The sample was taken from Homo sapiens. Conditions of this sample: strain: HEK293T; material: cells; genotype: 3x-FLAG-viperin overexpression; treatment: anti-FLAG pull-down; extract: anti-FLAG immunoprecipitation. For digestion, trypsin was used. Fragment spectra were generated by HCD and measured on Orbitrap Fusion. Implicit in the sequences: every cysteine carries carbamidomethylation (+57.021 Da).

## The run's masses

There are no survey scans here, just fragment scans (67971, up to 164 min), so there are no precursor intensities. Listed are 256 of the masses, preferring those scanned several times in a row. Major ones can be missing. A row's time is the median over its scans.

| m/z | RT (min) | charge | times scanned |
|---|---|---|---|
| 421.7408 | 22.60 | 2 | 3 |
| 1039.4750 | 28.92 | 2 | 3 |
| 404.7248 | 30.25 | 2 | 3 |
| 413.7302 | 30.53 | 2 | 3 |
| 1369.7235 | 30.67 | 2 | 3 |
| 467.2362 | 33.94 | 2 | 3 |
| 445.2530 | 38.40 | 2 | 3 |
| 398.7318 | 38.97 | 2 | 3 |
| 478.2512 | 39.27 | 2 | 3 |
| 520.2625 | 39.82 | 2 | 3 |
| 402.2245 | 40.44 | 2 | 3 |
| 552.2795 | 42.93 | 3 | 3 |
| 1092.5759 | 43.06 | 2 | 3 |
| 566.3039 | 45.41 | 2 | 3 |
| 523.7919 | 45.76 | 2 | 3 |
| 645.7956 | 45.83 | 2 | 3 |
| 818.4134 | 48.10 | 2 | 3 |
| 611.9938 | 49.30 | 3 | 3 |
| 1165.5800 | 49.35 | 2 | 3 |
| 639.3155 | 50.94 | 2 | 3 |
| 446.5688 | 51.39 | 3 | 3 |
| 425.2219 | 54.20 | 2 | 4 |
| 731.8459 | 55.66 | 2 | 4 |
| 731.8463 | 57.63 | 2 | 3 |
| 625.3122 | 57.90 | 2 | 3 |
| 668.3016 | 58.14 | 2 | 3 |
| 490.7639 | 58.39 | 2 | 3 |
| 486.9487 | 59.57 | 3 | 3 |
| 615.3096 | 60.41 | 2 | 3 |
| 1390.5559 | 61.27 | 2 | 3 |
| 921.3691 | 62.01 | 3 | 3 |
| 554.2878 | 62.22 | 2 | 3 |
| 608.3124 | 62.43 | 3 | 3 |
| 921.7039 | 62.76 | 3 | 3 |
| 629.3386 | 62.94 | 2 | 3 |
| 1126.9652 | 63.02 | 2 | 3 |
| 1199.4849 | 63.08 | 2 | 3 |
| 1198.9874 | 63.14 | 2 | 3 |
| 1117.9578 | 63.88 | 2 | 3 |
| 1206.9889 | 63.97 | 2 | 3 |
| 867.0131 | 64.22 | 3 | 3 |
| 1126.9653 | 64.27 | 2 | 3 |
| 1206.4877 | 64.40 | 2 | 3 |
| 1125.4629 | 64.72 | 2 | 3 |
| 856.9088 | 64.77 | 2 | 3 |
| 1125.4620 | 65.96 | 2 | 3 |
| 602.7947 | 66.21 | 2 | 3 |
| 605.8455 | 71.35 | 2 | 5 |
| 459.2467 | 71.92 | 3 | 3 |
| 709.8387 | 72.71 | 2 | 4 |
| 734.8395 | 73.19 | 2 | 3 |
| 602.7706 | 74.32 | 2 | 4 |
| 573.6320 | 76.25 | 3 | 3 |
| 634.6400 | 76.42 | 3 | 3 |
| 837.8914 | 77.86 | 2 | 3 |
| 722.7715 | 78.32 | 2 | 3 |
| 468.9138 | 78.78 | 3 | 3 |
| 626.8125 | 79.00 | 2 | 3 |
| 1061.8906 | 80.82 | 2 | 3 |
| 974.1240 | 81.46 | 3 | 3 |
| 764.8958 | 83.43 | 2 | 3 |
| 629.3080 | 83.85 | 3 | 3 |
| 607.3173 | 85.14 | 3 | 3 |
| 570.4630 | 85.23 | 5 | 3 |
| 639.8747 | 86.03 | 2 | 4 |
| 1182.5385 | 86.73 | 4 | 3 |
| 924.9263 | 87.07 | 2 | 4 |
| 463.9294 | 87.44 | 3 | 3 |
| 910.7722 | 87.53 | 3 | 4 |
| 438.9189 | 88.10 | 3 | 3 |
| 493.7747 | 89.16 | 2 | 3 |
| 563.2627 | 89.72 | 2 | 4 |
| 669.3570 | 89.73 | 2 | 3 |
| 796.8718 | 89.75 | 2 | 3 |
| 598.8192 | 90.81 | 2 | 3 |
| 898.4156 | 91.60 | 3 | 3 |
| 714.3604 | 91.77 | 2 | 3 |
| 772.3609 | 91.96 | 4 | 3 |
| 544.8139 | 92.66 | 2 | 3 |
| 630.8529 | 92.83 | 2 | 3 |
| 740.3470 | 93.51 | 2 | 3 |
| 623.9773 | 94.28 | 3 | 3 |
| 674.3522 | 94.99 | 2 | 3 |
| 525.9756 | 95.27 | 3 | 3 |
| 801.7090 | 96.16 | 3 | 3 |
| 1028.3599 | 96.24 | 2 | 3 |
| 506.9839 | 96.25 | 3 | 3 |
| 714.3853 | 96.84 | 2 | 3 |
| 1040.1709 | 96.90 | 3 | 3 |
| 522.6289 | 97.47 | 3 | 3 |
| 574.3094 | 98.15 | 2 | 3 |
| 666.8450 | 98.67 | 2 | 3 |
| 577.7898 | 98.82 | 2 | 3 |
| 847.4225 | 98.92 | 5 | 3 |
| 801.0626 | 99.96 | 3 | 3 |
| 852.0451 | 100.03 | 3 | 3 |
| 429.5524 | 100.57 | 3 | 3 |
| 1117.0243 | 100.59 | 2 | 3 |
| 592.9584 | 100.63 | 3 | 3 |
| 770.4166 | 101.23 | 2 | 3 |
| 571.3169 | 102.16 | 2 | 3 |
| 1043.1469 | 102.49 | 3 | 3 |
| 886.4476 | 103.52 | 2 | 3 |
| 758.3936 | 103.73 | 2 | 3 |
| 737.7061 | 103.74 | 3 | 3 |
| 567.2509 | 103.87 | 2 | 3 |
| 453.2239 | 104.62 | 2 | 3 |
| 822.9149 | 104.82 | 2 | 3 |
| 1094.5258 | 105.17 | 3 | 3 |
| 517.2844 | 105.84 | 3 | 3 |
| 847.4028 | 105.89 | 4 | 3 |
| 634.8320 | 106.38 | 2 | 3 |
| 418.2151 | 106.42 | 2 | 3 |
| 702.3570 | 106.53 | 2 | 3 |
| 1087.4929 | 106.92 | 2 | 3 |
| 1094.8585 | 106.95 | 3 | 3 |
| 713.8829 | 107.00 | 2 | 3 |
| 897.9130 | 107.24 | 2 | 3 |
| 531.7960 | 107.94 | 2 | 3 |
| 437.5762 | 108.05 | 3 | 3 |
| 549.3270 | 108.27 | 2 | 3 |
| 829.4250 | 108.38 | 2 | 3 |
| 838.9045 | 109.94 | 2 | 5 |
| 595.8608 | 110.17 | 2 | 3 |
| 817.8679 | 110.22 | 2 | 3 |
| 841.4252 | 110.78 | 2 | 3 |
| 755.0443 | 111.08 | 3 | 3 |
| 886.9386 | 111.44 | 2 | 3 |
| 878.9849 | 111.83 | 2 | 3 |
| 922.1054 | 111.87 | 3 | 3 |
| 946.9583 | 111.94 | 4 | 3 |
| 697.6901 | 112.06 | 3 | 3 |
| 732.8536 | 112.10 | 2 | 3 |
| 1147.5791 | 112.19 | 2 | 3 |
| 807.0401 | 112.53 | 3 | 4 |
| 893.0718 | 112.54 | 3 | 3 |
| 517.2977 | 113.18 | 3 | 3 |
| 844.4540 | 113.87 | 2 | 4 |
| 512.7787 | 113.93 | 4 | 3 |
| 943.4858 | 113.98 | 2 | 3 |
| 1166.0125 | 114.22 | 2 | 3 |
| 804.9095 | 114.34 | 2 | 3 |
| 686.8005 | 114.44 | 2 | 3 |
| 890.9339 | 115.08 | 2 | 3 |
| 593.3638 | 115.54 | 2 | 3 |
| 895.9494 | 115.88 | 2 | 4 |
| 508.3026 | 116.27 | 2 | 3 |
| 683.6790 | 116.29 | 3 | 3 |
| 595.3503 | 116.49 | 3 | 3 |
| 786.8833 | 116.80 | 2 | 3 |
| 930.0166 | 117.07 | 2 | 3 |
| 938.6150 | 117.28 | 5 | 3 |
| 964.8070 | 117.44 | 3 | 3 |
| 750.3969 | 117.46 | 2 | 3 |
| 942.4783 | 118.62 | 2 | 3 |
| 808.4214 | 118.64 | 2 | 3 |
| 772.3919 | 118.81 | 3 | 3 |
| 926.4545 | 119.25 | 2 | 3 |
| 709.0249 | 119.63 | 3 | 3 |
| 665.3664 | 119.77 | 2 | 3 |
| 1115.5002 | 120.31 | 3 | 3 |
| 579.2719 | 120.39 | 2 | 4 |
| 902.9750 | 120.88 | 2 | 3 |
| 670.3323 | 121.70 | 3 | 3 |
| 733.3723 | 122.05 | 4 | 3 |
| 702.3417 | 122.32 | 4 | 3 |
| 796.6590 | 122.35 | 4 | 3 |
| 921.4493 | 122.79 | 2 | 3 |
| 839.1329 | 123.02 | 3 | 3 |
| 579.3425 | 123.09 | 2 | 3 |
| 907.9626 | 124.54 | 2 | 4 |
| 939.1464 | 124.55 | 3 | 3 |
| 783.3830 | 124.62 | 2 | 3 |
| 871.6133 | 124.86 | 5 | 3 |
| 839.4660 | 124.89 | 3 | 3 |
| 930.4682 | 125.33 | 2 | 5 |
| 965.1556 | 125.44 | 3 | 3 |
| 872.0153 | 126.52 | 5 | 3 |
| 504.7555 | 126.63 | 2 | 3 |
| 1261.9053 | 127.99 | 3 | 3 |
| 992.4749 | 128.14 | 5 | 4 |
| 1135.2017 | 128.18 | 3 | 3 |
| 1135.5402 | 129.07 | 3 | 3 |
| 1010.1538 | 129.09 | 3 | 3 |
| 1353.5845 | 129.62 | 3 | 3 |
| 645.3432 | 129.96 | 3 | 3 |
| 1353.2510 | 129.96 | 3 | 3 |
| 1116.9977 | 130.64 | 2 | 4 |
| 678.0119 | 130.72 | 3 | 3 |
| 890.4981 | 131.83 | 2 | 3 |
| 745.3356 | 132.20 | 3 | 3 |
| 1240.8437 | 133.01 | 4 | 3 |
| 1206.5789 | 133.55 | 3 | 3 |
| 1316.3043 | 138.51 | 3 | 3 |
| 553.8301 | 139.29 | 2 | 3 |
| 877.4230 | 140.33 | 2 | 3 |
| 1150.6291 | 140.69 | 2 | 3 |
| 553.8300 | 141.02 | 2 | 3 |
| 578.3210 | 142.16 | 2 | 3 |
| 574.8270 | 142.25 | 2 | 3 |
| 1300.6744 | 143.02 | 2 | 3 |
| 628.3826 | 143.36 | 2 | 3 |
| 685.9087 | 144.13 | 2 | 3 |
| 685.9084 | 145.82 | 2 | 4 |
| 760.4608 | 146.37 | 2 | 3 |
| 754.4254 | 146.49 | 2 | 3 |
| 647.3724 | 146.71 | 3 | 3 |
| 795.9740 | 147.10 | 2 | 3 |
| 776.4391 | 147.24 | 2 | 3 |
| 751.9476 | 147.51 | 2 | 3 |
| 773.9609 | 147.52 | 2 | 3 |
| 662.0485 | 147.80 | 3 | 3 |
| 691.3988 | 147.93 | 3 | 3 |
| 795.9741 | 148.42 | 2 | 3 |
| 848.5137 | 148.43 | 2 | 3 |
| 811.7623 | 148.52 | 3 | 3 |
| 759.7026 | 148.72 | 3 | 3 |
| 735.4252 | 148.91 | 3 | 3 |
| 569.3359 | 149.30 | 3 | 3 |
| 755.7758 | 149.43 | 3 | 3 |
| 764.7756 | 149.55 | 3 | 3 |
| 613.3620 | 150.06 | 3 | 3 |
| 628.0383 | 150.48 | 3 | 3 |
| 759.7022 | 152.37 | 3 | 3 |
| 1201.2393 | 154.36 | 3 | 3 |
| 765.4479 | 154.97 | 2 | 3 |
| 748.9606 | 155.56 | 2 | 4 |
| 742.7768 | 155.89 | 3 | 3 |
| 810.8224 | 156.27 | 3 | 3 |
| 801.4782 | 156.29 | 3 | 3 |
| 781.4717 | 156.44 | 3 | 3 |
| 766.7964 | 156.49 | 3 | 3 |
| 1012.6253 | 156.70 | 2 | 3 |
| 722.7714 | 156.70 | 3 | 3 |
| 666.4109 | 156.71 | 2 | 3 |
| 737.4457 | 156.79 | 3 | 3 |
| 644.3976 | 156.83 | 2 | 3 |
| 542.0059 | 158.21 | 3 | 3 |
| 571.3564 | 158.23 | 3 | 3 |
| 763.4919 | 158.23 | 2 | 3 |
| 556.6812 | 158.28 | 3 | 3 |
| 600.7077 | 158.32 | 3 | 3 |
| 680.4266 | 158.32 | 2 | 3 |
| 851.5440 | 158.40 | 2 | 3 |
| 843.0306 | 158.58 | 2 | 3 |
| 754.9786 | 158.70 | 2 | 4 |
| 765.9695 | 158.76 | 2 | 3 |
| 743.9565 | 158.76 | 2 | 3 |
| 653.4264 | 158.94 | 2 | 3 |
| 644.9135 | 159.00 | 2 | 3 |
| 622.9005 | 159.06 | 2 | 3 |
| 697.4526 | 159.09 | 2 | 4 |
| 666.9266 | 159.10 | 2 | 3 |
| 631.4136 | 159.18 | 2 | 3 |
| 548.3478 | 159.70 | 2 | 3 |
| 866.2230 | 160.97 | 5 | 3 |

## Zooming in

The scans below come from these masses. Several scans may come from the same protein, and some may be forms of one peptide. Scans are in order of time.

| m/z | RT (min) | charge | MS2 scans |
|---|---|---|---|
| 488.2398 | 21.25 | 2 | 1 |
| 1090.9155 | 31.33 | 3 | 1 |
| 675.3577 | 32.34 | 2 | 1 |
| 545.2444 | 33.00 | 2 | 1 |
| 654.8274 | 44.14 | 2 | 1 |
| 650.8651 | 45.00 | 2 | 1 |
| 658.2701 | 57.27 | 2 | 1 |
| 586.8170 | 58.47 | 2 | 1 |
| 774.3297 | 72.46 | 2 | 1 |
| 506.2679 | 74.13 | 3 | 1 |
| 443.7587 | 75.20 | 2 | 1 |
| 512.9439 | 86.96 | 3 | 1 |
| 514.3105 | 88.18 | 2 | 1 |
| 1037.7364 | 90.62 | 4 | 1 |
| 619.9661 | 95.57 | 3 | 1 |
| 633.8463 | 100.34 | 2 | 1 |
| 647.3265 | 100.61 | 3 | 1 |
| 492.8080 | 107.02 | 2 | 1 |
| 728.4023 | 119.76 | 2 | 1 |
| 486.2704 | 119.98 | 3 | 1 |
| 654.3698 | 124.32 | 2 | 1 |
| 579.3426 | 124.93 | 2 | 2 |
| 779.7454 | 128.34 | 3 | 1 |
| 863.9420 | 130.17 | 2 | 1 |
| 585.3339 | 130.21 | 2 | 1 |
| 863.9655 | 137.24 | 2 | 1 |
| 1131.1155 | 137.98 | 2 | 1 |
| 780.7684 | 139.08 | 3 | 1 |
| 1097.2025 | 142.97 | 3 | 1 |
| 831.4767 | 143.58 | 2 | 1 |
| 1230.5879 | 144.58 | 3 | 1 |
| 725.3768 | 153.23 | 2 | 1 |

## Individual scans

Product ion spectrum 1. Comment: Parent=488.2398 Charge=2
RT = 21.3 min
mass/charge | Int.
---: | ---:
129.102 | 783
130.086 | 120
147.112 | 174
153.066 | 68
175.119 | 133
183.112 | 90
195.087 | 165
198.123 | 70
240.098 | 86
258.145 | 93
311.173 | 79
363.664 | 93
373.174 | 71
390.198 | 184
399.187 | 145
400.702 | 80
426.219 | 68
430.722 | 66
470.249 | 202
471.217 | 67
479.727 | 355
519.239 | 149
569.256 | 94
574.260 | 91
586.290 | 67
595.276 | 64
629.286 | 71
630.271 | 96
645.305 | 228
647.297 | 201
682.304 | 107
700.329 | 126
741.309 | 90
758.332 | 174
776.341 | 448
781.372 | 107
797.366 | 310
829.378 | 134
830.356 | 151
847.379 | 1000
Peptide matches:
- KAEQENEK (secure)
Fragment assignments: y1 at 147.112, y3 at 390.198, y4 at 519.239, y5 at 647.297, y6 at 776.341, y7 at 847.379, b5 at 586.290, b6 at 700.329, b7 at 829.378, y1-H2O at 129.102, y1-NH3 at 130.086, y2-H2O at 258.145, y3-NH3 at 373.174, y5-H2O at 629.286, y5-NH3 at 630.271, y6-H2O at 758.332, y7-NH3 at 830.356, b2-NH3 at 183.112, b3-H2O at 311.173, b5-NH3 at 569.256, b6-H2O at 682.304, p-NH3++ at 479.727

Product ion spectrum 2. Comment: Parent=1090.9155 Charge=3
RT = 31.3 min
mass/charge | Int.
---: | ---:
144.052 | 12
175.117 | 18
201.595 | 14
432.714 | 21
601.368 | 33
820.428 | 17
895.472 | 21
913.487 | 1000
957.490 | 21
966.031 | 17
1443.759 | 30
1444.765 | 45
Peptide matches:
- VISSGSVASYVTSPQGFQFRRLGTVPQFPR with an M+2 precursor (outside chance)
- QGRASDVVLGFAELEGYLQKQPYFGAVIGR with an M+2 precursor (outside chance)
The fragments do not clearly separate these candidates.
Fragment assignments for the leading candidate: y1 at 175.117

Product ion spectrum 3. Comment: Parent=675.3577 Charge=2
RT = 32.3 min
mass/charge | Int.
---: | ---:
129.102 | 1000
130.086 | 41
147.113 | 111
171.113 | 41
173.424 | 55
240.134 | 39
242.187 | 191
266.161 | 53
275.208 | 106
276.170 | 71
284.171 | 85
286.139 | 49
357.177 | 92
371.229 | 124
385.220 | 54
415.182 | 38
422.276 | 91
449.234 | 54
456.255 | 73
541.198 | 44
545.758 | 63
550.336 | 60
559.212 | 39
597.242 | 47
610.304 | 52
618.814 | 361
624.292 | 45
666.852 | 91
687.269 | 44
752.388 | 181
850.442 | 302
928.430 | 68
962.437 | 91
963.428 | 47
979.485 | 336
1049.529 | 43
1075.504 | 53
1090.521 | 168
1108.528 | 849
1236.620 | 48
Peptide matches:
- LKEEGNEQFKK (secure)
Fragment assignments: y1 at 147.113, y2 at 275.208, y3 at 422.276, y4 at 550.336, y7 at 850.442, y8 at 979.485, y9 at 1108.528, y10 at 1236.620, y10++ at 618.814, b2 at 242.187, b3 at 371.229, b8 at 928.430, b9 at 1075.504, y1-H2O at 129.102, y1-NH3 at 130.086, y9-H2O at 1090.521, y9-H2O++ at 545.758, y10-NH3++ at 610.304, internal-FK at 276.170

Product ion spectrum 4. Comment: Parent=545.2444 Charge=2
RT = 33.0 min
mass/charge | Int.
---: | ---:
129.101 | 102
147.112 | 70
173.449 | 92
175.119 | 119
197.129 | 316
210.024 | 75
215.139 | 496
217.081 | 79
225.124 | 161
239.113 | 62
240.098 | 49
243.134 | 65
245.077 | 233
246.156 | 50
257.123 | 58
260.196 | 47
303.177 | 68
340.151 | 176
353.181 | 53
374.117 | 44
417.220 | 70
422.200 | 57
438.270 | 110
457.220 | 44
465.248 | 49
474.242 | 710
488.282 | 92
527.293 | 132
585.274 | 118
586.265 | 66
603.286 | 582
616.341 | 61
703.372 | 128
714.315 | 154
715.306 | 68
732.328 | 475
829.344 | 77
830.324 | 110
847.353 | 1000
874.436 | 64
Peptide matches:
- ELDEEGNQR (secure)
Fragment assignments: y1 at 175.119, y2 at 303.177, y3 at 417.220, y4 at 474.242, y5 at 603.286, y6 at 732.328, y7 at 847.353, b2 at 243.134, y4-NH3 at 457.220, y5-H2O at 585.274, y6-H2O at 714.315, y6-NH3 at 715.306, y7-H2O at 829.344, y7-NH3 at 830.324, b2-H2O at 225.124, b3-H2O at 340.151, a2 at 215.139, internal-DE-CO at 217.081, internal-DE at 245.077, internal-DEE at 374.117

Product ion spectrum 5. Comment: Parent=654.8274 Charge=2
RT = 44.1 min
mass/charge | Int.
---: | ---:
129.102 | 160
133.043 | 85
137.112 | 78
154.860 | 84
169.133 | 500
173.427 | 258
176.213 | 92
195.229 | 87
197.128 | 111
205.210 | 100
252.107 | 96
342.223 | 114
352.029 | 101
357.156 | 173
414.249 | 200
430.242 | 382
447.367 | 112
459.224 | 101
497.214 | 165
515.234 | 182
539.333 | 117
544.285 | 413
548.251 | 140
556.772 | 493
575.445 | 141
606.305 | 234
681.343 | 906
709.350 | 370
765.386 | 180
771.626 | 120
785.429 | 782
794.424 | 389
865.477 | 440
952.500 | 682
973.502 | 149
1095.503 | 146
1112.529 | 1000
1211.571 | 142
Peptide matches:
- PVCSAIHNPTGR (secure)
Fragment assignments: y4 at 430.242, y5 at 544.285, y6 at 681.343, y7 at 794.424, y8 at 865.477, y9 at 952.500, y10 at 1112.529, y10++ at 556.772, y11 at 1211.571, y11++ at 606.305, b2 at 197.128, b3 at 357.156, b5 at 515.234, b7 at 765.386, y10-NH3 at 1095.503, y10-NH3++ at 548.251, b5-H2O at 497.214, a2 at 169.133, immonium C(cam) at 133.043

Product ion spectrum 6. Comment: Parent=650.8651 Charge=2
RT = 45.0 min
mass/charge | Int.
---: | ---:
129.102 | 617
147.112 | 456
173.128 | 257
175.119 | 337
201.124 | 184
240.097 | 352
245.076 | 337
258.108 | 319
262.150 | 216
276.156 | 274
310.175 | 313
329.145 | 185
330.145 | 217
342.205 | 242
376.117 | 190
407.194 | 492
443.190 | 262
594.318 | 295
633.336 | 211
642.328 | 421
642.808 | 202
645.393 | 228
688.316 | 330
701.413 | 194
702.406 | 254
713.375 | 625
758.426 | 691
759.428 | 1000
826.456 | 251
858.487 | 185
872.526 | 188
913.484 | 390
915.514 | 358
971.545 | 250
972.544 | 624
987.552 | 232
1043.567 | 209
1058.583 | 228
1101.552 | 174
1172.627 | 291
Peptide matches:
- KNADLNAQTVVK (secure)
Fragment assignments: y1 at 147.112, y6 at 645.393, y7 at 759.428, y8 at 872.526, y9 at 987.552, y10 at 1058.583, y11 at 1172.627, y1-H2O at 129.102

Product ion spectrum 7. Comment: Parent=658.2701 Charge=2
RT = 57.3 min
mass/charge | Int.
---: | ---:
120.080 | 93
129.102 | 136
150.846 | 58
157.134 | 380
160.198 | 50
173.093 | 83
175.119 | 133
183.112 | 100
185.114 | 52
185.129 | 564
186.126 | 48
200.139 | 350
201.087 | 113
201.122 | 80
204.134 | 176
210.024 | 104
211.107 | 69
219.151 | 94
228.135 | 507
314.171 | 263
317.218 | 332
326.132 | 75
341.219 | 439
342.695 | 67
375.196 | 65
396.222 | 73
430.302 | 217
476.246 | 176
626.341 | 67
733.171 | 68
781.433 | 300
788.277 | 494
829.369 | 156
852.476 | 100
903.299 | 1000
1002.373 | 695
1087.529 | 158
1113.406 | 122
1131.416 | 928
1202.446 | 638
Peptide matches: unidentified

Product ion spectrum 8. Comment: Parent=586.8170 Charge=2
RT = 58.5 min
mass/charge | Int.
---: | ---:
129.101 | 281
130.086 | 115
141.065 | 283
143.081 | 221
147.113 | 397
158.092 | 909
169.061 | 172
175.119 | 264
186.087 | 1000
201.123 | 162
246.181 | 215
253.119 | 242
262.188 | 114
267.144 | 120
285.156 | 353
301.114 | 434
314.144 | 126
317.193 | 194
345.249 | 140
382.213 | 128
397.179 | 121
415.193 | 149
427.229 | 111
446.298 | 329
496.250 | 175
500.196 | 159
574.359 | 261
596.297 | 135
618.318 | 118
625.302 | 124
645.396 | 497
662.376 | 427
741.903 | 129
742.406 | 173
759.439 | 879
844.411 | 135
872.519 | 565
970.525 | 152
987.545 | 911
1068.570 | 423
Compared with scan 6, this peptide measures about 128.10 Da lighter. Shared peaks include scan 6's y1, y6, y7, y8 and y9.
Peptide matches:
- NADLNAQTVVK (secure)
Fragment assignments: y1 at 147.113, y2 at 246.181, y3 at 345.249, y4 at 446.298, y5 at 574.359, y6 at 645.396, y7 at 759.439, y8 at 872.519, y9 at 987.545, b2 at 186.087, b3 at 301.114, y1-H2O at 129.101, y1-NH3 at 130.086, y7-NH3 at 742.406, y9-NH3 at 970.525, b2-NH3 at 169.061, a2 at 158.092, internal-TV at 201.123, internal-NAQ at 314.144, internal-NAQT at 415.193, internal-LNAQ at 427.229

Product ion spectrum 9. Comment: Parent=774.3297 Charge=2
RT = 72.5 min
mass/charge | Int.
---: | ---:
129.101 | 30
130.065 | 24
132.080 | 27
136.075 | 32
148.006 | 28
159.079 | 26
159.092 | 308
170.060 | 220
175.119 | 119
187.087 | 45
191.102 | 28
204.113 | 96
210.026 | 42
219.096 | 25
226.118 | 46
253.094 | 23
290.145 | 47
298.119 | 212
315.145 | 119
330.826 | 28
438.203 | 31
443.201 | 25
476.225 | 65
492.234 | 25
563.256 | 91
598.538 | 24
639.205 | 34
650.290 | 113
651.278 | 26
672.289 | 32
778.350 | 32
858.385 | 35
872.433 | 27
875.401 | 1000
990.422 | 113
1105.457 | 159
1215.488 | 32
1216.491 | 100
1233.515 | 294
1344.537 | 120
Peptide matches:
- WQQDDPQSSWDR (secure)
Fragment assignments: y1 at 175.119, y2 at 290.145, y3 at 476.225, y4 at 563.256, y5 at 650.290, y6 at 778.350, y7 at 875.401, y7++ at 438.203, y8 at 990.422, y9 at 1105.457, y10 at 1233.515, b2 at 315.145, b3 at 443.201, y10-NH3 at 1216.491, y11-NH3 at 1344.537, y11-H2O++ at 672.289, b2-NH3 at 298.119, internal-PQ at 226.118, immonium W at 159.092

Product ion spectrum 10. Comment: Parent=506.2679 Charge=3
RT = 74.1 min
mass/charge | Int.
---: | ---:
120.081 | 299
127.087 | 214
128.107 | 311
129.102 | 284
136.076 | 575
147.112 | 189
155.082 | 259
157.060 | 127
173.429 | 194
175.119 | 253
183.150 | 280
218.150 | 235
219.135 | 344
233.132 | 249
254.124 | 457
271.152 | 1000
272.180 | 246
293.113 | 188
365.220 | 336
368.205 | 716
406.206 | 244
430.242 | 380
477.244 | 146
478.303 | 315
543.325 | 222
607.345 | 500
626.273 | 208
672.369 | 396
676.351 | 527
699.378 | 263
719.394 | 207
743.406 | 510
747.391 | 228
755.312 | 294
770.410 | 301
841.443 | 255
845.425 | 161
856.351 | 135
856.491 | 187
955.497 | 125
Peptide matches:
- NRPPPNAYELFAK (secure)
Fragment assignments: y1 at 147.112, y2 at 218.150, y3 at 365.220, y4 at 478.303, y5 at 607.345, y6 at 770.410, y7 at 841.443, y8 at 955.497, b2 at 271.152, b3 at 368.205, b4++ at 233.132, b6 at 676.351, b7 at 747.391, y1-H2O at 129.102, b2-NH3 at 254.124, a7 at 719.394, internal-YE at 293.113, internal-PPPN at 406.206, internal-PPPNA at 477.244, immonium F at 120.081, immonium Y at 136.076

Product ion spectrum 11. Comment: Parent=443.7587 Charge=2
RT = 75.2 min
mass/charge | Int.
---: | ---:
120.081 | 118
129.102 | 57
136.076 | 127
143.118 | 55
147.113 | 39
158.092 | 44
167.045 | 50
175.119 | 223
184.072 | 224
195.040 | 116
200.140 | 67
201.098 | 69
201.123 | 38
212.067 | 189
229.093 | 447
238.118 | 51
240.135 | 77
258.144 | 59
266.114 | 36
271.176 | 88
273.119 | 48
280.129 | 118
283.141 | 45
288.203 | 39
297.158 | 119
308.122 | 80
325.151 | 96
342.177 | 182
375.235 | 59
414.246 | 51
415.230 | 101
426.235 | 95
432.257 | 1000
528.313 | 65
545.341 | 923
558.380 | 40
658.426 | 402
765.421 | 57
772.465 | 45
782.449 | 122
Peptide matches:
- NNLLGSLR (secure)
Fragment assignments: y1 at 175.119, y2 at 288.203, y3 at 375.235, y4 at 432.257, y5 at 545.341, y6 at 658.426, y7 at 772.465, b2 at 229.093, b3 at 342.177, y1-NH3 at 158.092, y2-NH3 at 271.176, y4-H2O at 414.246, y4-NH3 at 415.230, y5-NH3 at 528.313, b2-NH3 at 212.067, b3-NH3 at 325.151, a2 at 201.098, internal-SL at 201.123, internal-LGS-H2O at 240.135, internal-LGS at 258.144

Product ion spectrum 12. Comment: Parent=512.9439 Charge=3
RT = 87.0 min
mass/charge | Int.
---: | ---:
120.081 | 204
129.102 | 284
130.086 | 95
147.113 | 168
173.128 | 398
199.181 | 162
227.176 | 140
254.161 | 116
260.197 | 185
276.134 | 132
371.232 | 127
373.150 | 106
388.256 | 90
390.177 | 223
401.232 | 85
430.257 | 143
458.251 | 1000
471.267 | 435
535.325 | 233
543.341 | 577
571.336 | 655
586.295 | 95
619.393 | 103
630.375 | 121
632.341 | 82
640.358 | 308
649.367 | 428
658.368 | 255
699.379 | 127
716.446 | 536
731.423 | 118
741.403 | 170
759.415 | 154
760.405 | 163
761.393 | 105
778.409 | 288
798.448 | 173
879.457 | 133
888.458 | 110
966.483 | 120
Peptide matches:
- RPFGLSTENFQIK (secure)
Fragment assignments: y1 at 147.113, y2 at 260.197, y3 at 388.256, y4 at 535.325, y5 at 649.367, y6 at 778.409, y7 at 879.457, y8 at 966.483, b2 at 254.161, b3 at 401.232, b4 at 458.251, b5 at 571.336, b6 at 658.368, b7 at 759.415, b8 at 888.458, y1-H2O at 129.102, y1-NH3 at 130.086, y3-NH3 at 371.232, y5-NH3 at 632.341, y6-H2O at 760.405, b6-H2O at 640.358, b7-H2O at 741.403, a4 at 430.257, a5 at 543.341, a6 at 630.375, a7 at 731.423, internal-FQ at 276.134, internal-NFQ at 390.177, immonium F at 120.081

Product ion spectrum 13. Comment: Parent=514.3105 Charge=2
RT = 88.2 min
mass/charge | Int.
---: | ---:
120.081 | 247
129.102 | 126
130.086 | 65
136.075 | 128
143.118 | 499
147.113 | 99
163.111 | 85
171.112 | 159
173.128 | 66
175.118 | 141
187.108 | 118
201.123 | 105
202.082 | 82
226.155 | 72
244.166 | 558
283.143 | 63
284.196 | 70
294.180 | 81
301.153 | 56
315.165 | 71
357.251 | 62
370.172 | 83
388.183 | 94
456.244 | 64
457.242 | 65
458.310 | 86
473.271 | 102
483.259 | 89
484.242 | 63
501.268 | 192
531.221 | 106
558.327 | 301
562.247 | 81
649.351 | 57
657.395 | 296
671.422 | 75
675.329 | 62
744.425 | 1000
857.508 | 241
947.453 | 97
Peptide matches:
- GLISVSNLPK (secure)
Fragment assignments: y1 at 147.113, y2 at 244.166, y3 at 357.251, y5 at 558.327, y6 at 657.395, y7 at 744.425, y8 at 857.508, b2 at 171.112, b3 at 284.196, y1-H2O at 129.102, y1-NH3 at 130.086, y2-H2O at 226.155, a2 at 143.118, internal-IS-CO at 173.128, internal-SV at 187.108, internal-IS at 201.123, internal-SN at 202.082, internal-VSN at 301.153, internal-SNL at 315.165, internal-SVSN at 388.183

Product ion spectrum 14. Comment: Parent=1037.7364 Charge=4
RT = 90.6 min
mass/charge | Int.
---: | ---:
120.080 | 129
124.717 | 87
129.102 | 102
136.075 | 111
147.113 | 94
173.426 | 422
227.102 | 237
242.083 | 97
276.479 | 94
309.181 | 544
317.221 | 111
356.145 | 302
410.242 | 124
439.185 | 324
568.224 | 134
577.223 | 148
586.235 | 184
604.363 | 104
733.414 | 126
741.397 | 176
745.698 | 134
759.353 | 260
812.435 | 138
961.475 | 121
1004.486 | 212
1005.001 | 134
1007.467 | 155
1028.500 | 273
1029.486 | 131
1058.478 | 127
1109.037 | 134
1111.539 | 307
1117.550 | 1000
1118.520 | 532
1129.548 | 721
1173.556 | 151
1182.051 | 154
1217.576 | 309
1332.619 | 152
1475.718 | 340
Peptide matches:
- APYPALQASETPEETEAEPESTSEKPSDVNTEETSVAVK (probable)
Fragment assignments: y1 at 147.113, y3 at 317.221, y6 at 604.363, y7 at 733.414, y14 at 1475.718, y19++ at 1004.486, y21++ at 1117.550, y22++ at 1182.051, y23++ at 1217.576, y25++ at 1332.619, b7 at 741.397, b8 at 812.435, b10 at 1028.500, b11 at 1129.548, y1-H2O at 129.102, y21-NH3++ at 1109.037, y22-NH3++ at 1173.556, b11-H2O at 1111.539, internal-PE at 227.102, internal-PEE at 356.145, internal-PALQ at 410.242, internal-PEETE at 586.235, immonium Y at 136.075

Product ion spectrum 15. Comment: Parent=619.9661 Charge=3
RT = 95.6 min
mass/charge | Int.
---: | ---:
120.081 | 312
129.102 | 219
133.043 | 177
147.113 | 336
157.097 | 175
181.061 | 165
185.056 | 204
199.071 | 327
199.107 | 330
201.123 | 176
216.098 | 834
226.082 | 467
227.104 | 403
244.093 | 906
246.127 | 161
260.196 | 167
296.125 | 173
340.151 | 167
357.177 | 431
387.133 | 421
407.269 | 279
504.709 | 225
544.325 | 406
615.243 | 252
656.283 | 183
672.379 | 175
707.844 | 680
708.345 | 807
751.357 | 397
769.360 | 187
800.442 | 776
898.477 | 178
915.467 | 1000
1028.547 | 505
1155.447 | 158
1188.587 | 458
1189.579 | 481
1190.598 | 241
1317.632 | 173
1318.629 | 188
Peptide matches:
- NELSPECLDGAQHFLK (secure)
Fragment assignments: y1 at 147.113, y2 at 260.196, y3 at 407.269, y4 at 544.325, y5 at 672.379, y7 at 800.442, y8 at 915.467, y9 at 1028.547, y10 at 1188.587, y11 at 1317.632, y12++ at 707.844, y13++ at 751.357, b2 at 244.093, b3 at 357.177, y1-H2O at 129.102, b2-H2O at 226.082, b3-NH3 at 340.151, a2 at 216.098, internal-PE-CO at 199.107, internal-LS at 201.123, internal-PE at 227.104, internal-PEC at 387.133, internal-PECLD at 615.243, immonium F at 120.081, immonium C(cam) at 133.043, y12++ M+1 at 708.345, y11 M+1 at 1318.629

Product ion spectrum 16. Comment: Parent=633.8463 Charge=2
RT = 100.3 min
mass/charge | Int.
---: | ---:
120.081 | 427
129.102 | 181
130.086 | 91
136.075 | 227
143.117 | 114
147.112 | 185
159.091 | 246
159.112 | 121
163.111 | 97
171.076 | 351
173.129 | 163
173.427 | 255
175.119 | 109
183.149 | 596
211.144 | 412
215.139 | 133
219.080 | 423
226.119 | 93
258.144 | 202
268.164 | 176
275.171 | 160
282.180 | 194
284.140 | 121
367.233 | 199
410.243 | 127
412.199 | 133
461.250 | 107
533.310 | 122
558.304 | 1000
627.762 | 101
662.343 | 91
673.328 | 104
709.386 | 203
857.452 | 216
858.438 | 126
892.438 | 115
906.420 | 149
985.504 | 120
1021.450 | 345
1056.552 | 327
Peptide matches:
- PLAQLADPWQK (secure)
Fragment assignments: y1 at 147.112, y2 at 275.171, y3 at 461.250, y4 at 558.304, y5 at 673.328, y7 at 857.452, y8 at 985.504, y9 at 1056.552, b2 at 211.144, b3 at 282.180, b4 at 410.243, b7 at 709.386, y1-H2O at 129.102, y1-NH3 at 130.086, y2-NH3 at 258.144, a2 at 183.149, internal-PW at 284.140, internal-PWQ at 412.199, immonium W at 159.091

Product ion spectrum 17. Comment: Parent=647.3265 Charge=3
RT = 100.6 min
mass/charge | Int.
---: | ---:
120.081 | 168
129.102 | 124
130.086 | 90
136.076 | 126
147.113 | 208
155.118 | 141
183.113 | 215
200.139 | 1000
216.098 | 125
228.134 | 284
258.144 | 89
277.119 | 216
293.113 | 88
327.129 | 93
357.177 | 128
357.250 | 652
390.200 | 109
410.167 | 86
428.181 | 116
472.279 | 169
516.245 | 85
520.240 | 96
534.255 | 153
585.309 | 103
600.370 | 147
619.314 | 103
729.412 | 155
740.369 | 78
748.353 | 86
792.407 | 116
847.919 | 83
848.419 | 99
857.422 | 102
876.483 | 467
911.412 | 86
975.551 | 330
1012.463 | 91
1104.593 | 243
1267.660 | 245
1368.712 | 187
Peptide matches:
- NLESQTYEVFEKDPIK (secure)
Fragment assignments: y1 at 147.113, y3 at 357.250, y4 at 472.279, y5 at 600.370, y6 at 729.412, y7 at 876.483, y8 at 975.551, y9 at 1104.593, y10 at 1267.660, y11 at 1368.712, y13++ at 792.407, b2 at 228.134, b3 at 357.177, y1-H2O at 129.102, y1-NH3 at 130.086, y12-NH3++ at 740.369, y14-H2O++ at 847.919, a2 at 200.139, internal-SQ at 216.098, internal-EK at 258.144, internal-FE at 277.119, internal-YE at 293.113, internal-FEKD at 520.240, immonium F at 120.081, immonium Y at 136.076, y14-H2O++ M+1 at 848.419

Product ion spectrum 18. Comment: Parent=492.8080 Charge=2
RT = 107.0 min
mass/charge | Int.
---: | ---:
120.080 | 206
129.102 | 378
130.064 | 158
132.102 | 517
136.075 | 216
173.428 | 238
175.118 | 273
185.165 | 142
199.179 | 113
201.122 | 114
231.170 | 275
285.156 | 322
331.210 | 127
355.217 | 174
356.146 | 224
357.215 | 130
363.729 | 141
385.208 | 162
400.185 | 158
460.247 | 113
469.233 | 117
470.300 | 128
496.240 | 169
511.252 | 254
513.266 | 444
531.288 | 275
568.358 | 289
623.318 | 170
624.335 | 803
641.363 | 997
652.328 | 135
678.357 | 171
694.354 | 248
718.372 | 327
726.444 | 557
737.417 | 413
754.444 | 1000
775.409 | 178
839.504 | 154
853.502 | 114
Peptide matches:
- LKDLGNLVL (secure)
Fragment assignments: y1 at 132.102, y2 at 231.170, b3 at 357.215, b4 at 470.300, b6 at 641.363, b7 at 754.444, b8 at 853.502, b6-NH3 at 624.335, b7-NH3 at 737.417, internal-LGN at 285.156, internal-DLGN at 400.185

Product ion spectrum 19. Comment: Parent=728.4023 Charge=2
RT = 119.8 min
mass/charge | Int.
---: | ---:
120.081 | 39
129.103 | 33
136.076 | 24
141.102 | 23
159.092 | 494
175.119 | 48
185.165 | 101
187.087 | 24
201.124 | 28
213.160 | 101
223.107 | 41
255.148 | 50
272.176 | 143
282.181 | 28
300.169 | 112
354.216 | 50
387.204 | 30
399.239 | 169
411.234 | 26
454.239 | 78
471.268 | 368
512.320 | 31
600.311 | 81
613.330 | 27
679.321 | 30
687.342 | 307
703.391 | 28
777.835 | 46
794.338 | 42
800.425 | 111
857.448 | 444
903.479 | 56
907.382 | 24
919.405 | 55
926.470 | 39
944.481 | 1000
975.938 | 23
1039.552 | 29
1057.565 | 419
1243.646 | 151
Peptide matches:
- VLWLSGLSEPGAAR (secure)
Fragment assignments: y1 at 175.119, y5 at 471.268, y6 at 600.311, y7 at 687.342, y8 at 800.425, y9 at 857.448, y10 at 944.481, y11 at 1057.565, y12 at 1243.646, b2 at 213.160, b3 at 399.239, b4 at 512.320, y3-NH3 at 300.169, y5-NH3 at 454.239, y10-H2O at 926.470, y11-H2O at 1039.552, a2 at 185.165, internal-LS at 201.124, internal-WLS at 387.204, immonium W at 159.092

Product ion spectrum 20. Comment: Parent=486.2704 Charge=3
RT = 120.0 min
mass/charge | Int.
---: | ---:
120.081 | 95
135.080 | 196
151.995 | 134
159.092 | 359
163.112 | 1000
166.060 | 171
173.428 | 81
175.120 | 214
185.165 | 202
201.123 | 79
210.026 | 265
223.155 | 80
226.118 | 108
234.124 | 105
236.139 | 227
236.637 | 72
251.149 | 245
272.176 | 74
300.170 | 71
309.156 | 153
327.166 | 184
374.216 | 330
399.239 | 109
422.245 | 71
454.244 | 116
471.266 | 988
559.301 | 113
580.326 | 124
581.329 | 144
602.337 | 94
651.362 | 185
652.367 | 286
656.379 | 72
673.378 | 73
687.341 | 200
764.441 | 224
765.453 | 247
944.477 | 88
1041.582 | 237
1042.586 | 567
Peptide matches:
- VLWLSGLSEPGAAR with an M+1 precursor (secure)
Fragment assignments: y1 at 175.120, y4 at 374.216, y5 at 471.266, y5++ at 236.139, y7 at 687.341, y10 at 944.477, b3 at 399.239, b6 at 656.379, y3-NH3 at 300.170, y5-NH3 at 454.244, a2 at 185.165, internal-PGA at 226.118, immonium W at 159.092

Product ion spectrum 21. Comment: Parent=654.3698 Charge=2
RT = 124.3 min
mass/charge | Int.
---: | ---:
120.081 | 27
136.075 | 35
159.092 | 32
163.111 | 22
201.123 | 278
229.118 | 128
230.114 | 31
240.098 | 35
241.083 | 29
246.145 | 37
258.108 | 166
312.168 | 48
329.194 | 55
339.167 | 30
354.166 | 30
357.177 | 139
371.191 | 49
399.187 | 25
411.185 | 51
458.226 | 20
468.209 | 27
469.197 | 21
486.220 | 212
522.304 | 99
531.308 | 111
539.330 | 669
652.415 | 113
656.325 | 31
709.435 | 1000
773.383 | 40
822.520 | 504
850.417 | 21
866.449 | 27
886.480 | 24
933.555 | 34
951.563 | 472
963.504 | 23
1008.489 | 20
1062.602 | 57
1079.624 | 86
Peptide matches:
- DLQEIGIPLGPR (secure)
Fragment assignments: y3 at 329.194, y5 at 539.330, y6 at 652.415, y7 at 709.435, y8 at 822.520, y9 at 951.563, y10 at 1079.624, b2 at 229.118, b3 at 357.177, b4 at 486.220, b6 at 656.325, y3-NH3 at 312.168, y5-NH3 at 522.304, y9-H2O at 933.555, y10-NH3 at 1062.602, y10-H2O++ at 531.308, b3-H2O at 339.167, b4-H2O at 468.209, b4-NH3 at 469.197, a2 at 201.123, a4 at 458.226, internal-QE-CO at 230.114, internal-QE-H2O at 240.098, internal-QE at 258.108, internal-LQE at 371.191

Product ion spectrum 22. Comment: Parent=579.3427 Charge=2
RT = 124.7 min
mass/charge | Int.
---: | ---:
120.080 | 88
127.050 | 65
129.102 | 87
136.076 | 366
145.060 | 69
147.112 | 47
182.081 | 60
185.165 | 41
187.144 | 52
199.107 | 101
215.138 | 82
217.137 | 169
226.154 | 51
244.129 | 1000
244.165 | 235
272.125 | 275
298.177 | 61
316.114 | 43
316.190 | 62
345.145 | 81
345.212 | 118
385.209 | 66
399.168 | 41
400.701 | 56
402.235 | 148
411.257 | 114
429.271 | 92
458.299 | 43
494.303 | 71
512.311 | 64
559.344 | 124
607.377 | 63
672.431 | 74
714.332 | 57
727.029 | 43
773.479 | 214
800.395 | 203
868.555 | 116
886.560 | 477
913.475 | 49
Peptide matches:
- LDEKLGILEK (probable)
Fragment assignments: y1 at 147.112, y5 at 559.344, y6 at 672.431, y1-H2O at 129.102

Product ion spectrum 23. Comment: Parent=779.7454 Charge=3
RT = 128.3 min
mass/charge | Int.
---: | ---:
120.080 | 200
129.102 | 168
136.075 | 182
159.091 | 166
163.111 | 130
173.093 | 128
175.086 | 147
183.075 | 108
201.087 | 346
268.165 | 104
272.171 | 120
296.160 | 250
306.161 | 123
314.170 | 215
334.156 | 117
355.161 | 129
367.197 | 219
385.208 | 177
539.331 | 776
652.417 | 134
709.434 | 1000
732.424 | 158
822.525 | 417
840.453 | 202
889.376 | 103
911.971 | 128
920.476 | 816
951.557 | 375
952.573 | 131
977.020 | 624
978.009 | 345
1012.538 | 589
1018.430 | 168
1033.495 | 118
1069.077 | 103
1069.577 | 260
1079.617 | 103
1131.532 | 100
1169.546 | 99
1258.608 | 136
Compared with scan 21, this peptide measures about 1029.49 Da heavier. The peaks in common include that scan's y5, y6, y7, y8, y9 and y10. Moved by the same mass: scan 21's b2 to 1258.608 (b11 here).
Peptide matches:
- EALALCTDRDLQEIGIPLGPR (secure)
Fragment assignments: y2 at 272.171, y5 at 539.331, y6 at 652.417, y7 at 709.434, y8 at 822.525, y9 at 951.557, y10 at 1079.617, y13++ at 732.424, y15++ at 840.453, y16++ at 920.476, y17++ at 977.020, y18++ at 1012.538, y19++ at 1069.077, b2 at 201.087, b3 at 314.170, b4 at 385.208, b11 at 1258.608, y16-NH3++ at 911.971, b2-H2O at 183.075, b3-H2O at 296.160, b4-H2O at 367.197, a2 at 173.093, internal-GIP at 268.165, y19++ M+1 at 1069.577

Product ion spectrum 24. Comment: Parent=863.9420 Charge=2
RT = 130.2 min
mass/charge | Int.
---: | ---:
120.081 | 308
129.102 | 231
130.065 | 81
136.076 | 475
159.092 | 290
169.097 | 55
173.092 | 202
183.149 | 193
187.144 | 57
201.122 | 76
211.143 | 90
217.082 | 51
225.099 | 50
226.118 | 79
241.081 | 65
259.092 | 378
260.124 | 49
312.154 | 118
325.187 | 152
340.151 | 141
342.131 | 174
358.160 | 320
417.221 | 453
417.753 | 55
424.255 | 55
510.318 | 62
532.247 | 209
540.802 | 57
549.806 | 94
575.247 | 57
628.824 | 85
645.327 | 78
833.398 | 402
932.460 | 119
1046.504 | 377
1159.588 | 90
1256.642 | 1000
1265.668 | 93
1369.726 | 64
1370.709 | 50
Peptide matches:
- EEVLPINVGMLN[Deamidated]GGQR (secure)
Fragment assignments: y4 at 417.221, y5 at 532.247, y6 at 645.327, y8 at 833.398, y9 at 932.460, y10 at 1046.504, y11 at 1159.588, y12 at 1256.642, y12++ at 628.824, y13 at 1369.726, b2 at 259.092, b3 at 358.160, b2-H2O at 241.081, b3-H2O at 340.151, internal-LP-CO at 183.149, internal-LP at 211.143, internal-PIN at 325.187, internal-PINV at 424.255

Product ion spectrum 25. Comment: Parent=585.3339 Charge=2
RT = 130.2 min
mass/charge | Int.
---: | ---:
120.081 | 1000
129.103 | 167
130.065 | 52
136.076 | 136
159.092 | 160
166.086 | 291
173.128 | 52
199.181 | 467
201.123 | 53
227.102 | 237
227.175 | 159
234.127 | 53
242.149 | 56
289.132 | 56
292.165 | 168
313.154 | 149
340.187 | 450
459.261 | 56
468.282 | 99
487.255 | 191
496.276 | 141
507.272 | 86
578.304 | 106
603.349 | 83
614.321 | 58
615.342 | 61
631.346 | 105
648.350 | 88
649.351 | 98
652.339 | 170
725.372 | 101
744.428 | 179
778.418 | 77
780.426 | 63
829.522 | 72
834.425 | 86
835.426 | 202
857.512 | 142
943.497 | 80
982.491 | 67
Peptide matches:
- LIYKPEIFF (secure)
Fragment assignments: y1 at 166.086, y2 at 313.154, y5 at 652.339, y6 at 780.426, y7 at 943.497, b2 at 227.175, b6 at 744.428, b7 at 857.512, a2 at 199.181, a7 at 829.522, internal-PE at 227.102, internal-YK at 292.165, internal-PEI at 340.187, internal-KPEI at 468.282, internal-PEIF at 487.255, immonium F at 120.081, immonium Y at 136.076

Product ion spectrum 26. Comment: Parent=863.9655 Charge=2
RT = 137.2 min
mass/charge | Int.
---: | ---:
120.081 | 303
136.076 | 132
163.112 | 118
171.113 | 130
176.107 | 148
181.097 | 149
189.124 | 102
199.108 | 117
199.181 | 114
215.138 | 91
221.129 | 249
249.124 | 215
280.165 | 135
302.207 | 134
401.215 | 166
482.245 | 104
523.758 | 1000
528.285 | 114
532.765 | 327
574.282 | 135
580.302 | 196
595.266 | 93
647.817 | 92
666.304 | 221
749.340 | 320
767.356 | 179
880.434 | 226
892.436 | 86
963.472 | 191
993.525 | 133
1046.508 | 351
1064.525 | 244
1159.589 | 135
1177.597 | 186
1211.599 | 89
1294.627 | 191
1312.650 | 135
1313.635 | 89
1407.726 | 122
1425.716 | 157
Peptide matches:
- FTPTVPHCSLATLIGL (probable)
Fragment assignments: y2 at 189.124, y3 at 302.207, b2 at 249.124, b11 at 1211.599, b12 at 1312.650, b13 at 1425.716, y2-H2O at 171.113, b5-H2O at 528.285, b12-H2O at 1294.627, b12-H2O++ at 647.817, b13-H2O at 1407.726, a2 at 221.129, internal-PHCSL at 595.266, internal-PHCSLA at 666.304, immonium F at 120.081

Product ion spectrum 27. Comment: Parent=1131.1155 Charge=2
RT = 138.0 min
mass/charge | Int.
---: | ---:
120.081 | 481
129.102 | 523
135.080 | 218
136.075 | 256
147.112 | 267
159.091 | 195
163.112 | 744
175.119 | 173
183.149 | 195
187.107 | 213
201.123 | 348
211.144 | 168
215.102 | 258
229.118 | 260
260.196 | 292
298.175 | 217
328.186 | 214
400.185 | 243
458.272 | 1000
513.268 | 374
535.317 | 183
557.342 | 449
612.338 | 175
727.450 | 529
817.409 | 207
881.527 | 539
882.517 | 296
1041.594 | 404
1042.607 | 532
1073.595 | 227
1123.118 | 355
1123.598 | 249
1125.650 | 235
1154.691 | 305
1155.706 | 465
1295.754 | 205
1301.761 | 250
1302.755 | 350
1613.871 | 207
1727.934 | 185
Relative to scan 12, this peptide measures about 724.41 Da heavier. The peaks in common include scan 12's y1, y2 and y4. Shifted by that mass: scan 12's b3 to 1125.650 (b10 here), b5 to 1295.754 (b12 here).
Peptide matches:
- DLGNLVLRPFGLSTENFQIK (secure)
Fragment assignments: y1 at 147.112, y2 at 260.196, y4 at 535.317, y19++ at 1073.595, b2 at 229.118, b4 at 400.185, b5 at 513.268, b6 at 612.338, b8 at 881.527, b10 at 1125.650, b12 at 1295.754, y1-H2O at 129.102, a2 at 201.123, immonium F at 120.081

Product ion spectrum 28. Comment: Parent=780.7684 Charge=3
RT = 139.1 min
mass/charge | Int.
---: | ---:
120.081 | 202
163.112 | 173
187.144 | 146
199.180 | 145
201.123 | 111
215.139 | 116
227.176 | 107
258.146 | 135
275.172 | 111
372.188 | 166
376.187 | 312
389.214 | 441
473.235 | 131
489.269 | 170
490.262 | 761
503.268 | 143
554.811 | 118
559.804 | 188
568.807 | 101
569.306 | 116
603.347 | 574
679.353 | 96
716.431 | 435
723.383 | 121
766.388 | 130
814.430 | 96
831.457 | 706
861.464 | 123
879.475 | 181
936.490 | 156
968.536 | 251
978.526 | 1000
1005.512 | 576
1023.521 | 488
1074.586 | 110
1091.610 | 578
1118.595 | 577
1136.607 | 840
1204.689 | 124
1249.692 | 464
Peptide matches:
- GGVSIAGHSLGSLILFDILTNQK (secure)
Fragment assignments: y2 at 275.172, y3 at 389.214, y4 at 490.262, y5 at 603.347, y6 at 716.431, y7 at 831.457, y8 at 978.526, y9 at 1091.610, y10 at 1204.689, b8 at 679.353, b9 at 766.388, b10 at 879.475, b11 at 936.490, b12 at 1023.521, b13 at 1136.607, b13++ at 568.807, b14 at 1249.692, y2-NH3 at 258.146, y3-NH3 at 372.188, y4-NH3 at 473.235, y7-NH3 at 814.430, y9-NH3 at 1074.586, b10-H2O at 861.464, b12-H2O at 1005.512, b13-H2O at 1118.595, b13-H2O++ at 559.804, internal-LT-CO at 187.144, internal-LI-CO at 199.180, internal-SI at 201.123, internal-LT at 215.139, internal-LI at 227.176, internal-LFD at 376.187, internal-ILFD at 489.269, immonium F at 120.081, b13++ M+1 at 569.306

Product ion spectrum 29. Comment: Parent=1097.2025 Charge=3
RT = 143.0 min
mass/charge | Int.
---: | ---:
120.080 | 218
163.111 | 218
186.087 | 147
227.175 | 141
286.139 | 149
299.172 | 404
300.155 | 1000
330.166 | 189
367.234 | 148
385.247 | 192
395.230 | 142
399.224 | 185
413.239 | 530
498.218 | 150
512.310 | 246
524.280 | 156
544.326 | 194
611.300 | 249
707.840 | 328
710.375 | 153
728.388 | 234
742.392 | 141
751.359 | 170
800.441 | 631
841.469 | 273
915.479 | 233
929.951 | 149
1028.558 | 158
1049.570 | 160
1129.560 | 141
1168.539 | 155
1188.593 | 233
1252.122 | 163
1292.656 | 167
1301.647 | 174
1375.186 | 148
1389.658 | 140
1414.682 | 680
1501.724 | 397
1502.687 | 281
Relative to scan 15, this peptide measures about 1431.71 Da heavier. Shared peaks include scan 15's y4, y7, y8, y9, y10, y12++ and y13++.
Peptide matches:
- ADIIVSELLGSFADN[Deamidated]ELSPECLDGAQHFLK (probable)
Fragment assignments: y4 at 544.326, y7 at 800.441, y8 at 915.479, y9 at 1028.558, y10 at 1188.593, y12 at 1414.682, y12++ at 707.840, y13 at 1501.724, y13++ at 751.359, y16++ at 929.951, y21++ at 1168.539, y25++ at 1389.658, b3 at 300.155, b4 at 413.239, b5 at 512.310, b7 at 728.388, b8 at 841.469, b4-H2O at 395.230, b7-H2O at 710.375, a4 at 385.247, internal-II at 227.175, internal-LDG at 286.139, internal-SEL at 330.166, immonium F at 120.080

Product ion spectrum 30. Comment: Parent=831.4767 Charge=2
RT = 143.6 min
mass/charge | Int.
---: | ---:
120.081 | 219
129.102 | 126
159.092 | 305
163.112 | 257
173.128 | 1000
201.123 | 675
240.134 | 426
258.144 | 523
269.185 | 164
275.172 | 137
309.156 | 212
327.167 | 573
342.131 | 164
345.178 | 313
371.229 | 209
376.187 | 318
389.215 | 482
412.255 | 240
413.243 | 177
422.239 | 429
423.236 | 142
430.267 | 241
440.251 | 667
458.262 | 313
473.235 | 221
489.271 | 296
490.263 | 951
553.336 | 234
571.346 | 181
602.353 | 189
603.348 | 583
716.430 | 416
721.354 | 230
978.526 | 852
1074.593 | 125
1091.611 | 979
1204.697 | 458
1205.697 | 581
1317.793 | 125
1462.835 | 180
Against scan 28, the neutral mass is about 678.34 Da lighter. The peaks in common include scan 28's y2, y3, y4, y5, y6, y8, y9 and y10. Moved by the same mass: that scan's b11 to 258.144 (b3 here), b12 to 345.178 (b4 here), b13 to 458.262 (b5 here), b14 to 571.346 (b6 here).
Peptide matches:
- SLGSLILFDILTNQK (secure)
Fragment assignments: y2 at 275.172, y3 at 389.215, y4 at 490.263, y5 at 603.348, y6 at 716.430, y8 at 978.526, y9 at 1091.611, y10 at 1204.697, b2 at 201.123, b3 at 258.144, b4 at 345.178, b5 at 458.262, b6 at 571.346, y1-H2O at 129.102, y4-NH3 at 473.235, y9-NH3 at 1074.593, b3-H2O at 240.134, b4-H2O at 327.167, b5-H2O at 440.251, b6-H2O at 553.336, a2 at 173.128, a5 at 430.267, internal-LGSL at 371.229, internal-LFD at 376.187, internal-ILFD at 489.271, immonium F at 120.081, y10 M+1 at 1205.697

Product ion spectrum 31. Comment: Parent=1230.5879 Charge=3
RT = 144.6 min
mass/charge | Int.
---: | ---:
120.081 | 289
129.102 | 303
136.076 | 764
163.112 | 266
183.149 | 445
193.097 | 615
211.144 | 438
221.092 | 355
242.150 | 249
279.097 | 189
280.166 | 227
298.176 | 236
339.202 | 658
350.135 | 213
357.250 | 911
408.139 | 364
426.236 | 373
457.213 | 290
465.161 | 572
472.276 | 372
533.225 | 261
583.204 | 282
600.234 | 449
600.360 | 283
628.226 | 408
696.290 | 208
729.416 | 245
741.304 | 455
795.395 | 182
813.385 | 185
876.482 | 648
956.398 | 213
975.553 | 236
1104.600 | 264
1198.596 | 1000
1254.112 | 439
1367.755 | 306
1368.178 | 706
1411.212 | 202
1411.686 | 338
Compared with scan 17, this peptide measures about 1749.78 Da heavier. Recurring here: that scan's y3, y4, y6, y7, y8 and y9.
Peptide matches:
- GYEDYLQSPLQPLMDNLESQTYEVFEKDPIK (secure)
Fragment assignments: y3 at 357.250, y4 at 472.276, y6 at 729.416, y7 at 876.482, y8 at 975.553, y9 at 1104.600, y20++ at 1198.596, y24++ at 1411.212, b2 at 221.092, b3 at 350.135, b4 at 465.161, b5 at 628.226, b6 at 741.304, b8 at 956.398, y1-H2O at 129.102, y21-NH3++ at 1254.112, a2 at 193.097, a5 at 600.234, internal-PL-CO at 183.149, internal-PL at 211.144, internal-LQ at 242.150, internal-DY at 279.097, internal-SPL-H2O at 280.166, internal-SPL at 298.176, internal-PLQ at 339.202, internal-YED at 408.139, internal-LQSP at 426.236, internal-PLMD at 457.213, immonium F at 120.081, immonium Y at 136.076

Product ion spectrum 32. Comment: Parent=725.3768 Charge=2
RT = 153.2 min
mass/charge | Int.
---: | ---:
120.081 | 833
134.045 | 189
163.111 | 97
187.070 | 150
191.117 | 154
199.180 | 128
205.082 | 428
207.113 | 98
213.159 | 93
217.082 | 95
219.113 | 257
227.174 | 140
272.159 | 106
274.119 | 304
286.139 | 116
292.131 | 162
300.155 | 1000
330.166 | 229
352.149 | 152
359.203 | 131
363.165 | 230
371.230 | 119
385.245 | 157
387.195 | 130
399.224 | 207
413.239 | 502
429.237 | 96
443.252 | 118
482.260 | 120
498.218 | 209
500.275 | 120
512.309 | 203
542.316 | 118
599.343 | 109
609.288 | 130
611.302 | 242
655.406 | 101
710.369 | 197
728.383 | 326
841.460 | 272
Compared with scan 29, this peptide measures about 1839.85 Da lighter. Recurring here: that scan's b3, b4, b5, b7 and b8.
Peptide matches:
- ADIIVSELLGSFAD (secure)
Fragment assignments: y1 at 134.045, y2 at 205.082, y3 at 352.149, y6 at 609.288, b2 at 187.070, b3 at 300.155, b4 at 413.239, b5 at 512.309, b6 at 599.343, b7 at 728.383, b8 at 841.460, b7-H2O at 710.369, a3 at 272.159, a4 at 385.245, internal-FA-CO at 191.117, internal-II-CO at 199.180, internal-IV at 213.159, internal-SE at 217.082, internal-FA at 219.113, internal-II at 227.174, internal-GSF-H2O at 274.119, internal-GSF at 292.131, internal-SEL at 330.166, internal-GSFA at 363.165, internal-LLGS at 371.230, internal-IVSE at 429.237, internal-SELL at 443.252, immonium F at 120.081

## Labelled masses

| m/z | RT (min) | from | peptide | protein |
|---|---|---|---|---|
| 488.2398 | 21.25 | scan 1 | KAEQENEK | ROCK1 |
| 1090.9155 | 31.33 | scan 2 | VISSGSVASYVTSPQGFQFRRLGTVPQFPR with an M+2 precursor (only a guess) | - |
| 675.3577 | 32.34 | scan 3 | LKEEGNEQFKK | TTC1 |
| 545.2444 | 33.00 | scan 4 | ELDEEGNQR | ROCK1 |
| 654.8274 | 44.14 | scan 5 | PVCSAIHNPTGR | PRMT5 |
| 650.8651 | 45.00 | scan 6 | KNADLNAQTVVK | PRRC2C |
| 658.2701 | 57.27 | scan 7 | unknown | - |
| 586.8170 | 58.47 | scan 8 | NADLNAQTVVK | PRRC2C |
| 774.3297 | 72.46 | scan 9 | WQQDDPQSSWDR | APOA1 of Bos taurus, a contaminant |
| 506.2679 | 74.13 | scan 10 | NRPPPNAYELFAK | PRMT5 |
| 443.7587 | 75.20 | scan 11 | NNLLGSLR | DDHD2 |
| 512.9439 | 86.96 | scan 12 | RPFGLSTENFQIK | TTC1 |
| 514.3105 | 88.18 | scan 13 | GLISVSNLPK | ANP32B |
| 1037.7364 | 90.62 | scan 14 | APYPALQASETPEETEAEPESTSEKPSDVNTEETSVAVK | DDHD2 |
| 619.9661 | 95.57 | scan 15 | NELSPECLDGAQHFLK | PRMT5 |
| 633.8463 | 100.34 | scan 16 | PLAQLADPWQK | RPS6KA3 |
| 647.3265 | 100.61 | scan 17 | NLESQTYEVFEKDPIK | PRMT5 |
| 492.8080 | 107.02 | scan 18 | LKDLGNLVL | TTC1 |
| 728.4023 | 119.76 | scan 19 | VLWLSGLSEPGAAR | CIAO2A |
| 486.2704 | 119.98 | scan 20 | VLWLSGLSEPGAAR with an M+1 precursor | CIAO2A |
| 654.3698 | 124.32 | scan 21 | DLQEIGIPLGPR | DDHD2 |
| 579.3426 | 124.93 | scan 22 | LDEKLGILEK | PRRC2C |
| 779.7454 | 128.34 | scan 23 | EALALCTDRDLQEIGIPLGPR | DDHD2 |
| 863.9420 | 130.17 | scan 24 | EEVLPINVGMLN[Deamidated]GGQR | DDHD2 |
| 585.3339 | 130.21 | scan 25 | LIYKPEIFF | DDHD2 |
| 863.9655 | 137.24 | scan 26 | FTPTVPHCSLATLIGL | CIAO2A |
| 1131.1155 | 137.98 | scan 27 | DLGNLVLRPFGLSTENFQIK | TTC1 |
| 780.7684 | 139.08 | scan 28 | GGVSIAGHSLGSLILFDILTNQK | DDHD2 |
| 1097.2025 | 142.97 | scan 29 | ADIIVSELLGSFADN[Deamidated]ELSPECLDGAQHFLK | PRMT5 |
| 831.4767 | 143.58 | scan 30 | SLGSLILFDILTNQK | DDHD2 |
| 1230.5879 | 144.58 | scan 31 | GYEDYLQSPLQPLMDNLESQTYEVFEKDPIK | PRMT5 |
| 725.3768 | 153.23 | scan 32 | ADIIVSELLGSFAD | PRMT5 |

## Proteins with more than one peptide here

- Scans 1 and 4: 2 peptides of Rho-associated protein kinase 1 (ROCK1, Q13464). These scans cover residues 466-474 and 501-508 of its 1354 residues.
- Scans 3, 12, 18 and 27: 4 peptides of Tetratricopeptide repeat protein 1 (TTC1, Q99614). These scans cover residues 119-129 and 251-272 of its 292 residues.
- Scans 5, 10, 15, 17, 29, 31 and 32: 7 peptides of Protein arginine N-methyltransferase 5 (PRMT5, O14744). These scans cover residues 290-333, 429-458 and 620-631 of its 637 residues.
- Scans 6, 8 and 22: 3 peptides of Protein PRRC2C (PRRC2C, Q9Y520). These scans cover residues 488-497 and 1515-1526 of its 2896 residues.
- Scans 11, 14, 21, 23, 24, 25, 28 and 30: 8 peptides of Triacylglycerol hydrolase DDHD2 (DDHD2, O94830). These scans cover residues 343-365, 414-434, 495-503, 588-595 and 604-658 of its 711 residues.
- Scans 19, 20 and 26: 2 peptides of Cytosolic iron-sulfur assembly component 2A (CIAO2A, Q9H5X1). These scans cover residues 15-28 and 83-98 of its 160 residues.